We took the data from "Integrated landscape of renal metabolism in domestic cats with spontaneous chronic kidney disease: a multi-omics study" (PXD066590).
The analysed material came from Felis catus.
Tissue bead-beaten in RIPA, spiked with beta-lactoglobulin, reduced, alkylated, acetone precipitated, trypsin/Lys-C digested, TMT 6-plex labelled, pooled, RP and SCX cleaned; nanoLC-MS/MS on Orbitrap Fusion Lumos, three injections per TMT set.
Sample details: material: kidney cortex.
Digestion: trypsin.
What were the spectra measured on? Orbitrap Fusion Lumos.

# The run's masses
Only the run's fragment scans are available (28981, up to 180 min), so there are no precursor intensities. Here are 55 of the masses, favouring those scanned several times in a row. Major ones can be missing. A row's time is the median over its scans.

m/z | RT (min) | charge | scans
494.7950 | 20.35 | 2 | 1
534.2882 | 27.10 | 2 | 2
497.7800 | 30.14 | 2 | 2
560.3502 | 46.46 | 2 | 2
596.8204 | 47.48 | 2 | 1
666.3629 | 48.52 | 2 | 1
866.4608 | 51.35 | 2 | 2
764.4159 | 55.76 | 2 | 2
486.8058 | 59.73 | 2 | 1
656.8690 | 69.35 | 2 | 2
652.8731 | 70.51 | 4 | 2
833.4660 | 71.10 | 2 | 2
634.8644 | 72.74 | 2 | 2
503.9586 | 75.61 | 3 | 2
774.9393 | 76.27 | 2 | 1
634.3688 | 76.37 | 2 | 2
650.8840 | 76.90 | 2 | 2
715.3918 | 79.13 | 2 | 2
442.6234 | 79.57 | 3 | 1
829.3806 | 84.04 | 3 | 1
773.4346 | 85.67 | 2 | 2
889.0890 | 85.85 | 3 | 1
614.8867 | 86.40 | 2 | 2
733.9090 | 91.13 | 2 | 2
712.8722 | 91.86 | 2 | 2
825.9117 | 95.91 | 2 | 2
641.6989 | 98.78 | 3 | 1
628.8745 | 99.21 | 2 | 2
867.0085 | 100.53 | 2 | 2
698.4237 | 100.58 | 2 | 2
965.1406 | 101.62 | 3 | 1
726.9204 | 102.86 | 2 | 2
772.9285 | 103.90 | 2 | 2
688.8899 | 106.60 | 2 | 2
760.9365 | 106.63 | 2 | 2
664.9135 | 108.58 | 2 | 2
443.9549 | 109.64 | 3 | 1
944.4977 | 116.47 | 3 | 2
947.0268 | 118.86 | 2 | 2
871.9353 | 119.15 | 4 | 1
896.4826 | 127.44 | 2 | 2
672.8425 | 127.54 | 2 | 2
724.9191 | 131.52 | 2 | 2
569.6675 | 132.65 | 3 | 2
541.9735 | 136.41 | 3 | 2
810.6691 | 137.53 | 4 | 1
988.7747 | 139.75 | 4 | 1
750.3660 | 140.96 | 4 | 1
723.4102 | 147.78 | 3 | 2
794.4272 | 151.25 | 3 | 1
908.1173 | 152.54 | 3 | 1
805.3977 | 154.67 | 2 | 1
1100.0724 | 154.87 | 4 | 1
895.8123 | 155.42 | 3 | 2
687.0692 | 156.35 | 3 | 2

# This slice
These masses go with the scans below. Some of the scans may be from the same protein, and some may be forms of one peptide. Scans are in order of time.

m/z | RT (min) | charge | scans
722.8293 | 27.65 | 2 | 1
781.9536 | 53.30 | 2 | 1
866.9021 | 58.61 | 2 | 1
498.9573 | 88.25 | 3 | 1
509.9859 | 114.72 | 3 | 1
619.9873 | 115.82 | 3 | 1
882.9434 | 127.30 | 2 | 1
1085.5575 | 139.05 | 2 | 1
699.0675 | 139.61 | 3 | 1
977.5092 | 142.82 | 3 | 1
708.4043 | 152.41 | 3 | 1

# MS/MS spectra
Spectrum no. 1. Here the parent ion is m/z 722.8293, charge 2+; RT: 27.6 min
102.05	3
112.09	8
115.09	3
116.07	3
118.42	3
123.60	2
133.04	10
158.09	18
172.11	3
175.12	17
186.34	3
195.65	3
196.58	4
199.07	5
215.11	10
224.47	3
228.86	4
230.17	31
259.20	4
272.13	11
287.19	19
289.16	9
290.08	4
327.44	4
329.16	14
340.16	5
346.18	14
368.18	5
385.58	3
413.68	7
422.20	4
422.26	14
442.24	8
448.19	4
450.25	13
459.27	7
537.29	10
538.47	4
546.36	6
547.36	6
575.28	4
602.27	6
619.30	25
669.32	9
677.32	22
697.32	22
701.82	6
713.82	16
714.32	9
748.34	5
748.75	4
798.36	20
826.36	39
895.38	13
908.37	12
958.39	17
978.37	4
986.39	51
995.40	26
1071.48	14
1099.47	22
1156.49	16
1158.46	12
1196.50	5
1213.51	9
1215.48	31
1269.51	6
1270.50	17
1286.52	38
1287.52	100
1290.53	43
Possible sequences:
1. [TMT6plex]-GYSC[Carbamidomethyl]EC[Carbamidomethyl]LGGGR (0.99)
From: 14 kDa phosphohistidine phosphatase (PHPT1, A0ABI8AJE9)
Marked peaks: 102.05 [E immonium], 112.09 [R-NH3 immonium], 133.04 [C(cam) immonium], 158.09 [y1-NH3+], 175.12 [y1+], 215.11 [y2-NH3+], 230.17 [tag ion], 259.20 [a1+], 272.13 [y3-NH3+], 287.19 [b1+], 289.16 [y3+], 290.08 [internal C[Carbamidomethyl]E], 329.16 [y4-NH3+], 346.18 [y4+], 422.26 [a2+], 442.24 [y5-NH3+], 450.25 [b2+], 459.27 [y5+], 537.29 [b3+], 602.27 [y6-NH3+], 619.30 [y6+], 669.32 [a4+], 697.32 [b4+], 713.82 [precursor-H2O++], 714.32 [precursor-NH3++], 748.34 [y7+], 798.36 [a5+], 826.36 [b5+], 908.37 [y8+], 958.39 [a6+], 978.37 [y9-NH3+], 986.39 [b6+], 995.40 [y9+], 1071.48 [a7+], 1099.47 [b7+], 1156.49 [b8+], 1158.46 [y10+], 1213.51 [b9+]

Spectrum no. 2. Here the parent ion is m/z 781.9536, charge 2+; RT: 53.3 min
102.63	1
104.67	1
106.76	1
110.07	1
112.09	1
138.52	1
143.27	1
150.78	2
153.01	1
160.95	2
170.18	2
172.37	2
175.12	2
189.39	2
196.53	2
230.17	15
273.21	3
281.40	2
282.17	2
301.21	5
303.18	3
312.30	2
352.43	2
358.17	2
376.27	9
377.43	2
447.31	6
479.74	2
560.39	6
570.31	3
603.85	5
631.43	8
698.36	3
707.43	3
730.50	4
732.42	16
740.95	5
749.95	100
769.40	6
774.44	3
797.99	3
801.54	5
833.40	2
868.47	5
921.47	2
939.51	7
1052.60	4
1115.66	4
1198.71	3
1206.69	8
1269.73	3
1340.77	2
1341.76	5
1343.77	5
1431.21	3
Possible sequences:
1. [TMT6plex]-AM[Oxidation]GEQAVALAK[TMT6plex] (0.99)
From: Propionyl-CoA carboxylase alpha chain, mitochondrial (PCCA, A0ABI7WMA6)
Marked peaks: 230.17 [tag ion], 273.21 [a1+], 301.21 [b1+], 376.27 [y1+], 447.31 [y2+], 560.39 [y3+], 570.31 [b4-CH4SO+], 631.43 [y4+], 698.36 [b5-CH4SO+], 730.50 [y5+], 749.95 [precursor-CH4SO++], 769.40 [b6-CH4SO+], 801.54 [y6+], 833.40 [b6+], 868.47 [b7-CH4SO+], 939.51 [b8-CH4SO+], 1052.60 [b9-CH4SO+], 1115.66 [y9+]

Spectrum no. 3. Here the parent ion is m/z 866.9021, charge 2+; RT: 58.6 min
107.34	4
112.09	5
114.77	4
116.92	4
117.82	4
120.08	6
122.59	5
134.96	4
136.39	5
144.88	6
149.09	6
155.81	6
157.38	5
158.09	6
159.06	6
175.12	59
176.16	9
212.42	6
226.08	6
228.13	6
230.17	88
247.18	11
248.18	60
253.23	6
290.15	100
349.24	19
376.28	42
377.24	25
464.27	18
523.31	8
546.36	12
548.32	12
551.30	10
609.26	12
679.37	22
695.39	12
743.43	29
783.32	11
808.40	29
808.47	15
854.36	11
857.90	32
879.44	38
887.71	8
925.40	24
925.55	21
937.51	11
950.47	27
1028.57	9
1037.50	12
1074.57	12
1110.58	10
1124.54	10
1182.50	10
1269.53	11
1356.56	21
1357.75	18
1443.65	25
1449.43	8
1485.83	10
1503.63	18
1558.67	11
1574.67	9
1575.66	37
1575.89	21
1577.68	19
Possible sequences:
1. [TMT6plex]-FSSQEAASSFGDDR (0.99)
From: Propionyl-CoA carboxylase alpha chain, mitochondrial (PCCA, A0ABI7WMA6)
Marked peaks: 112.09 [R-NH3 immonium], 120.08 [F immonium], 158.09 [y1-NH3+], 175.12 [y1+], 230.17 [tag ion], 290.15 [y2+], 349.24 [a1+], 377.24 [b1+], 464.27 [b2+], 523.31 [a3+], 551.30 [b3+], 609.26 [y5+], 679.37 [b4+], 783.32 [y7+], 808.40 [b5+], 854.36 [y8+], 857.90 [precursor-H2O++], 879.44 [b6+], 925.40 [y9+], 950.47 [b7+], 1037.50 [b8+], 1124.54 [b9+], 1182.50 [y11+], 1269.53 [y12+], 1356.56 [y13+], 1443.65 [b12+], 1558.67 [b13+]

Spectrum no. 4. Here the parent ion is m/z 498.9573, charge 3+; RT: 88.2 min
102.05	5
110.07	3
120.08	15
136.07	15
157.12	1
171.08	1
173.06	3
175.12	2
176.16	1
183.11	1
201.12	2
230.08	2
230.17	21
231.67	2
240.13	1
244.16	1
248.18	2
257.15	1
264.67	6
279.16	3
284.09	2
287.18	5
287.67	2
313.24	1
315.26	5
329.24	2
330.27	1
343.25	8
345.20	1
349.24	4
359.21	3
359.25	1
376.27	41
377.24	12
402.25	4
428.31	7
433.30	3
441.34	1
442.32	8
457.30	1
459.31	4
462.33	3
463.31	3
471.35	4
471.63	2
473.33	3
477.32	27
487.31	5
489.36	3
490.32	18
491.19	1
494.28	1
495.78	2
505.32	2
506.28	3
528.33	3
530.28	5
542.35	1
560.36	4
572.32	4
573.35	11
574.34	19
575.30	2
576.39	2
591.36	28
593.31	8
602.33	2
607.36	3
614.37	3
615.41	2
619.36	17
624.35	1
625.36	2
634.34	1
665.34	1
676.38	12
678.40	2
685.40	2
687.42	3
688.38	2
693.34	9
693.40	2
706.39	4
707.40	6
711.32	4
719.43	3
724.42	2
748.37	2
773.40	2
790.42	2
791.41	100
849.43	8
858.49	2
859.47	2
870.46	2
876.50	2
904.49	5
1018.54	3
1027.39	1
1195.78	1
Possible sequences:
1. [TMT6plex]-FIEGDINTK[TMT6plex] (0.99)
From: Propionyl-CoA carboxylase alpha chain, mitochondrial (PCCA, A0ABI7WMA6)
Marked peaks: 102.05 [E immonium], 120.08 [F immonium], 173.06 [internal GD], 230.17 [tag ion], 287.18 [y3-H2O++], 287.67 [y3-NH3++], 349.24 [a1+], 359.25 [y1-NH3+], 376.27 [y1+], 377.24 [b1+], 459.31 [y2-H2O+], 462.33 [a2+], 477.32 [y2+], 490.32 [b2+], 573.35 [y3-H2O+], 574.34 [y3-NH3+], 591.36 [y3+], 619.36 [b3+], 676.38 [b4+], 687.42 [y4-NH3+], 773.40 [b5-H2O+], 791.41 [b5+], 858.49 [y6-H2O+], 859.47 [y6-NH3+], 876.50 [y6+], 904.49 [b6+], 1018.54 [b7+]

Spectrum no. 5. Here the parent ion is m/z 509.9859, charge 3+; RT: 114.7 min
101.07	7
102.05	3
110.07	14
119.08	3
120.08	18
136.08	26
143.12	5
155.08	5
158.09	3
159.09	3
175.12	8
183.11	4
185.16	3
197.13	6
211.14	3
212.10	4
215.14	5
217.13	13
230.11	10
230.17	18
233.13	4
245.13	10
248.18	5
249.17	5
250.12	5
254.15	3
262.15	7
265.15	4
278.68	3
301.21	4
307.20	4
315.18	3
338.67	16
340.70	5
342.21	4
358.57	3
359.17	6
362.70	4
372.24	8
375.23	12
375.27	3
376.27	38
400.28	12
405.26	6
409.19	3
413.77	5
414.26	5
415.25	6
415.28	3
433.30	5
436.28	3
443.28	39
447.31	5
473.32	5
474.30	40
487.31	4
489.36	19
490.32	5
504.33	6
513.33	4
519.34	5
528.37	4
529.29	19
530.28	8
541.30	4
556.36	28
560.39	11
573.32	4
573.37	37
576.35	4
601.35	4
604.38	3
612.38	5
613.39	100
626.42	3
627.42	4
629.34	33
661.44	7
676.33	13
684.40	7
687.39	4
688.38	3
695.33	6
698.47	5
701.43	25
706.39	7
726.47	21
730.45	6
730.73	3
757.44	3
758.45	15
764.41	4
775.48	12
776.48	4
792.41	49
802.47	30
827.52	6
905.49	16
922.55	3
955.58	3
Possible sequences:
1. [TMT6plex]-AAAIGITQVVISR (0.99)
From: Sidoreflexin (WBP1L, A0ABI7XDH8)
Marked peaks: 101.07 [Q immonium], 158.09 [y1-NH3+], 175.12 [y1+], 230.17 [tag ion], 245.13 [y2-NH3+], 262.15 [y2+], 301.21 [b1+], 342.21 [y6-H2O++], 372.24 [b2+], 375.23 [y3+], 415.28 [a3+], 443.28 [b3+], 474.30 [y4+], 528.37 [a4+], 556.36 [b4+], 573.37 [y5+], 613.39 [b5+], 684.40 [y6-NH3+], 698.47 [a6+], 701.43 [y6+], 726.47 [b6+], 802.47 [y7+], 827.52 [b7+], 955.58 [b8+]

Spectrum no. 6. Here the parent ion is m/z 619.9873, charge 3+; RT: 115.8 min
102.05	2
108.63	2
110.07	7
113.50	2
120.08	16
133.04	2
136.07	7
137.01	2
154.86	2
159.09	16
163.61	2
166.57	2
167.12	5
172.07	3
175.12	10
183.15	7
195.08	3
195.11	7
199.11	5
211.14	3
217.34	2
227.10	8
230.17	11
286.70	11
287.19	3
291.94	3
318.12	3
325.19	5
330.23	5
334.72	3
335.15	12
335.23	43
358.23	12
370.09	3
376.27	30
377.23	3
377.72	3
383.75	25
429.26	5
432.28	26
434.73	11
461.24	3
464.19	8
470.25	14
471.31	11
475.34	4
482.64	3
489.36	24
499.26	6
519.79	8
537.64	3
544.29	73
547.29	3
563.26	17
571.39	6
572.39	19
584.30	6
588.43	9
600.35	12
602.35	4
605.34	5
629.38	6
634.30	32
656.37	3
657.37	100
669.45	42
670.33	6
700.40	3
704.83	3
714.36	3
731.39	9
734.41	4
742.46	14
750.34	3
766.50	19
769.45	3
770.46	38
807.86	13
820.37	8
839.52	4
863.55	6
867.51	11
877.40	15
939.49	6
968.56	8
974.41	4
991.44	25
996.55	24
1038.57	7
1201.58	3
Possible sequences:
1. [TMT6plex]-QADIPINGWAVEC[Carbamidomethyl]R (0.99)
From: Propionyl-CoA carboxylase alpha chain, mitochondrial (PCCA, A0ABI7WMA6)
Marked peaks: 102.05 [E immonium], 133.04 [C(cam) immonium], 159.09 [W immonium], 175.12 [y1+], 230.17 [tag ion], 318.12 [y2-NH3+], 325.19 [internal PIN], 330.23 [a1+], 335.15 [y2+], 358.23 [b1+], 429.26 [b2+], 464.19 [y3+], 544.29 [b3+], 563.26 [y4+], 629.38 [a4+], 634.30 [y5+], 657.37 [b4+], 820.37 [y6+], 839.52 [a6+], 867.51 [b6+], 877.40 [y7+], 974.41 [y8-NH3+], 991.44 [y8+], 1038.57 [b8+], 1201.58 [y10+]

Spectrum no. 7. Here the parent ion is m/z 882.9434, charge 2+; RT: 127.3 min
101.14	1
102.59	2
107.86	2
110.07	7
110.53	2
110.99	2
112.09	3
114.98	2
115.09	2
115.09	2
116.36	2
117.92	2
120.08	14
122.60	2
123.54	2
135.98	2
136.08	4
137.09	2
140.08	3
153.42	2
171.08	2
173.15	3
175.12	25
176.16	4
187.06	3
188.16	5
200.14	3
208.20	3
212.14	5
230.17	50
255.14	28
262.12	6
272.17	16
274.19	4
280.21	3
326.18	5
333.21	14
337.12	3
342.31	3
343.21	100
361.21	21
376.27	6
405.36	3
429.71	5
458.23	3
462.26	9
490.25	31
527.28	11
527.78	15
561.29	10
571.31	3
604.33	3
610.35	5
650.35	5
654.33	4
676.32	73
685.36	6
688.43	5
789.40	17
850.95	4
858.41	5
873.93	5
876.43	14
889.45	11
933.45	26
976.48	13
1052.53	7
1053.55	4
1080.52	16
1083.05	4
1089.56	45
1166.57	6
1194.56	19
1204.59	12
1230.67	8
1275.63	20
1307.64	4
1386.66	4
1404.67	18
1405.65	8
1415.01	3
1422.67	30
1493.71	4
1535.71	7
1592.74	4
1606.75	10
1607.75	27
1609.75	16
Possible sequences:
1. [TMT6plex]-MEADLSGFNIDAPR (0.99)
From: Sidoreflexin (WBP1L, A0ABI7XDH8)
Marked peaks: 112.09 [R-NH3 immonium], 120.08 [F immonium], 175.12 [y1+], 230.17 [tag ion], 255.14 [y2-NH3+], 262.12 [internal FN], 272.17 [y2+], 326.18 [y3-NH3+], 333.21 [a1+], 343.21 [y3+], 361.21 [b1+], 458.23 [y4+], 462.26 [a2+], 490.25 [b2+], 561.29 [b3+], 571.31 [y5+], 676.32 [b4+], 685.36 [y6+], 789.40 [b5+], 858.41 [b6-H2O+], 873.93 [precursor-H2O++], 876.43 [b6+], 889.45 [y8+], 933.45 [b7+], 976.48 [y9+], 1080.52 [b8+], 1089.56 [y10+], 1166.57 [a9+], 1194.56 [b9+], 1204.59 [y11+], 1275.63 [y12+], 1307.64 [b10+], 1386.66 [y13-H2O+], 1404.67 [y13+], 1405.65 [b11-NH3+], 1422.67 [b11+], 1493.71 [b12+]

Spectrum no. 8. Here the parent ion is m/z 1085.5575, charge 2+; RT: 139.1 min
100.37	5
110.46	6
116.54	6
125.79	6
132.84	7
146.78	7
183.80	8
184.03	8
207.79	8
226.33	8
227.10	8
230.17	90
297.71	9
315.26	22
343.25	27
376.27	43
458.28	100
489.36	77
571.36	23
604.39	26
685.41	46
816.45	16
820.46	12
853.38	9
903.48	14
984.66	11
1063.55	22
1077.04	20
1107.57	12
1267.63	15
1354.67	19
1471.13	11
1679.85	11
Possible sequences:
1. [TMT6plex]-IDINMSGFNETDDLK[TMT6plex] (0.99)
From: Plastin-3 (PLS3, A0ABI7VY50)
Marked peaks: 230.17 [tag ion], 315.26 [a1+], 343.25 [b1+], 376.27 [y1+], 458.28 [b2+], 489.36 [y2+], 571.36 [b3+], 604.39 [y3+], 685.41 [b4+], 816.45 [b5+], 820.46 [y5+], 903.48 [b6+], 1063.55 [y7+], 1077.04 [precursor-NH3++], 1107.57 [b8+], 1267.63 [y9+], 1354.67 [y10+]

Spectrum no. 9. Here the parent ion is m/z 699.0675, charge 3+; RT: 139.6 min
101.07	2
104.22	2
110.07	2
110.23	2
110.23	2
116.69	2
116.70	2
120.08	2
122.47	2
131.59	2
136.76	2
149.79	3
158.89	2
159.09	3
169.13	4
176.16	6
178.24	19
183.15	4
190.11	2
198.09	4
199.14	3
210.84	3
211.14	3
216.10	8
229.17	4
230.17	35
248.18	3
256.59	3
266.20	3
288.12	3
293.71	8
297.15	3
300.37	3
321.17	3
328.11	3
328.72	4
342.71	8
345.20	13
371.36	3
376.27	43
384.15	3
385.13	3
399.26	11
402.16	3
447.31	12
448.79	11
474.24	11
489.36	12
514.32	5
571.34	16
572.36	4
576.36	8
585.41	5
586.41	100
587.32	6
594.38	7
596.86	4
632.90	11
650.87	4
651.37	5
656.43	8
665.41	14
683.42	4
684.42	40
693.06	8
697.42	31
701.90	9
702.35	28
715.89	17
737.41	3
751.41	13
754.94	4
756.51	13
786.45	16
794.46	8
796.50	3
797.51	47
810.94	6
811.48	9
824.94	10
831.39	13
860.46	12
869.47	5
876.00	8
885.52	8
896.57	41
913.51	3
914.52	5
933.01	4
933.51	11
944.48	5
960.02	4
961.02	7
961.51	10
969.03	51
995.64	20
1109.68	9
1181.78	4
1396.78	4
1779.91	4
Possible sequences:
1. [TMT6plex]-DELDELK[TMT6plex]EAFAK[TMT6plex] (0.99)
From: Plastin-3 (PLS3, A0ABI7VY50)
Marked peaks: 120.08 [F immonium], 230.17 [tag ion], 345.20 [b1+], 376.27 [y1+], 447.31 [y2+], 474.24 [b2+], 576.36 [y6++], 587.32 [b3+], 594.38 [y3+], 632.90 [y7++], 651.37 [b7++], 665.41 [y4+], 693.06 [precursor-H2O+++], 697.42 [y8++], 702.35 [b4+], 715.89 [b8++], 751.41 [b9++], 754.94 [y9++], 794.46 [y5+], 811.48 [y10++], 824.94 [b10++], 831.39 [b5+], 860.46 [b11++], 876.00 [y11++], 944.48 [b6+]

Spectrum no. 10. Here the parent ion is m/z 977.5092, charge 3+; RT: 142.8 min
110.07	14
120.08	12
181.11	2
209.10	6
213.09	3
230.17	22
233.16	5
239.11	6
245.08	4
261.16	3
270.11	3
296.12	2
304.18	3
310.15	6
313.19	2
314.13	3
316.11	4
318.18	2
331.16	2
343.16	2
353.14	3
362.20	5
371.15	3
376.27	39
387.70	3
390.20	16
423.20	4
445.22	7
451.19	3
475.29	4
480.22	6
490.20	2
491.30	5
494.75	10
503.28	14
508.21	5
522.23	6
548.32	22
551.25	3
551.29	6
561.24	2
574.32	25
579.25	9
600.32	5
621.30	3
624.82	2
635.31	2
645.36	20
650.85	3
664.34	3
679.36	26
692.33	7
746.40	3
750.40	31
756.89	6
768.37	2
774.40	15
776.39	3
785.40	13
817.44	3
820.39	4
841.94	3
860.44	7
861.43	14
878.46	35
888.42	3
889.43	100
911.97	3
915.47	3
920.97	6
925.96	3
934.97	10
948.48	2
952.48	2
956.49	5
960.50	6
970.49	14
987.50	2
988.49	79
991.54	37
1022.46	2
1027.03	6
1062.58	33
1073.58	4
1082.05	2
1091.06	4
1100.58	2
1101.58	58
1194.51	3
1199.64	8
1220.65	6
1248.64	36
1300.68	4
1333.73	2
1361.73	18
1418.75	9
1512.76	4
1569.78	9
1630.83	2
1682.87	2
Possible sequences:
1. [TMT6plex]-C[Carbamidomethyl]LAAEDVIFIGPDTHAIQAMGDK[TMT6plex] (0.99)
From: Propionyl-CoA carboxylase alpha chain, mitochondrial (PCCA, A0ABI7WMA6)
Marked peaks: 110.07 [H immonium], 120.08 [F immonium], 181.11 [internal HA-CO], 209.10 [internal HA], 213.09 [internal PD], 230.17 [tag ion], 233.16 [internal IF-CO], 239.11 [internal TH], 245.08 [internal ED], 261.16 [internal IF], 270.11 [internal GPD], 296.12 [internal PDT-H2O], 310.15 [internal THA], 313.19 [internal AIQ], 314.13 [internal PDT], 316.11 [internal AED], 318.18 [internal FIG], 362.20 [a1+], 371.15 [internal GPDT], 376.27 [y1+], 390.20 [b1+], 451.19 [internal PDTH], 475.29 [a2+], 491.30 [y2+], 503.28 [b2+], 522.23 [internal PDTHA], 548.32 [y3+], 574.32 [b3+], 600.32 [y9++], 635.31 [internal PDTHAI], 645.36 [b4+], 650.85 [y10++], 679.36 [y4+], 746.40 [a5+], 750.40 [y5+], 756.89 [y12++], 774.40 [b5+], 776.39 [y13-H2O++], 785.40 [y13++], 841.94 [y14++], 860.44 [y6-H2O+], 861.43 [y6-NH3+], 878.46 [y6+], 889.43 [b6+], 915.47 [y15++], 925.96 [b15-H2O++], 934.97 [b15++], 960.50 [a7+], 970.49 [b16++], 988.49 [b7+], 991.54 [y7+], 1027.03 [b17++], 1062.58 [y8+], 1073.58 [a8+], 1082.05 [b18-H2O++], 1091.06 [b18++], 1101.58 [b8+], 1199.64 [y9+], 1220.65 [a9+], 1248.64 [b9+], 1300.68 [y10+], 1333.73 [a10+], 1361.73 [b10+], 1418.75 [b11+], 1512.76 [y12+], 1569.78 [y13+], 1630.83 [b13+], 1682.87 [y14+]

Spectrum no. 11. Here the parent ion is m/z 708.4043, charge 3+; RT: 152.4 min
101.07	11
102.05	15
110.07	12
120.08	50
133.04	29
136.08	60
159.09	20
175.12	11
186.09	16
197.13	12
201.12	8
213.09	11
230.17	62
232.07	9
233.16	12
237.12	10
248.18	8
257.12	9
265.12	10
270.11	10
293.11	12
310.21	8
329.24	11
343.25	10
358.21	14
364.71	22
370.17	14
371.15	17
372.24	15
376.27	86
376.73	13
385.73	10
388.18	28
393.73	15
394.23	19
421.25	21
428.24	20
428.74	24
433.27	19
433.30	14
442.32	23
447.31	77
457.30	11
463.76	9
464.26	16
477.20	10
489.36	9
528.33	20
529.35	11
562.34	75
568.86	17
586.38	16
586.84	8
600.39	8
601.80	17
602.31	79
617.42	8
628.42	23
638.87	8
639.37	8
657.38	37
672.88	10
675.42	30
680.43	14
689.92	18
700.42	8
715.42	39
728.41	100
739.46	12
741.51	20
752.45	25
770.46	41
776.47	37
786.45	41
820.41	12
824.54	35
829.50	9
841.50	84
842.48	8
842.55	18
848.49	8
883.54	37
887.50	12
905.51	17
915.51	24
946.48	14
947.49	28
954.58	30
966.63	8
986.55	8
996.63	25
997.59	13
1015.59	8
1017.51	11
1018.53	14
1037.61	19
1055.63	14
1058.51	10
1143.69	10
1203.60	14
Possible sequences:
1. [TMT6plex]-NLAEALLTYETLDAK[TMT6plex] (0.98)
From: AAA+ ATPase domain-containing protein (YME1L1, A0ABI7YY45)
Marked peaks: 102.05 [E immonium], 136.08 [Y immonium], 230.17 [tag ion], 376.27 [y1+], 447.31 [y2+], 457.30 [b2+], 562.34 [y3+], 639.37 [b4-H2O+], 657.38 [b4+], 675.42 [y4+], 728.41 [b5+], 776.47 [y5+], 841.50 [b6+], 887.50 [y6-H2O+], 905.51 [y6+], 954.58 [b7+], 1037.61 [b8-H2O+], 1055.63 [b8+]

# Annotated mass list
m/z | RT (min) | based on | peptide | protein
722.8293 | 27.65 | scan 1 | [TMT6plex]-GYSC[Carbamidomethyl]EC[Carbamidomethyl]LGGGR | PHPT1
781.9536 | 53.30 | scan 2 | [TMT6plex]-AM[Oxidation]GEQAVALAK[TMT6plex] | PCCA
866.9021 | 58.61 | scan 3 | [TMT6plex]-FSSQEAASSFGDDR | PCCA
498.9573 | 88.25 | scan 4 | [TMT6plex]-FIEGDINTK[TMT6plex] | PCCA
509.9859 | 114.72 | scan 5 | [TMT6plex]-AAAIGITQVVISR | WBP1L
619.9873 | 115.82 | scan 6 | [TMT6plex]-QADIPINGWAVEC[Carbamidomethyl]R | PCCA
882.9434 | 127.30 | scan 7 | [TMT6plex]-MEADLSGFNIDAPR | WBP1L
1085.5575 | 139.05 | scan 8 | [TMT6plex]-IDINMSGFNETDDLK[TMT6plex] | PLS3
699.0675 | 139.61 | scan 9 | [TMT6plex]-DELDELK[TMT6plex]EAFAK[TMT6plex] | PLS3
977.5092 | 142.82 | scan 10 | [TMT6plex]-C[Carbamidomethyl]LAAEDVIFIGPDTHAIQAMGDK[TMT6plex] | PCCA
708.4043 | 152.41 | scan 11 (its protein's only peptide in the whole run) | [TMT6plex]-NLAEALLTYETLDAK[TMT6plex] | YME1L1 (rests on one peptide)

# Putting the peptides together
- Scans 2, 3, 4, 6 and 10: 5 peptides of Propionyl-CoA carboxylase alpha chain, mitochondrial (PCCA, A0ABI7WMA6). These scans cover residues 159-181, 248-261, 319-329, 390-403 and 498-506 of its 734 residues.
- Scans 5 and 7: 2 peptides of Sidoreflexin (WBP1L, A0ABI7XDH8). These scans cover residues 16-29 and 235-247 of its 366 residues.
- Scans 8 and 9: 2 peptides of Plastin-3 (PLS3, A0ABI7VY50). These scans cover residues 12-23 and 330-344 of its 639 residues.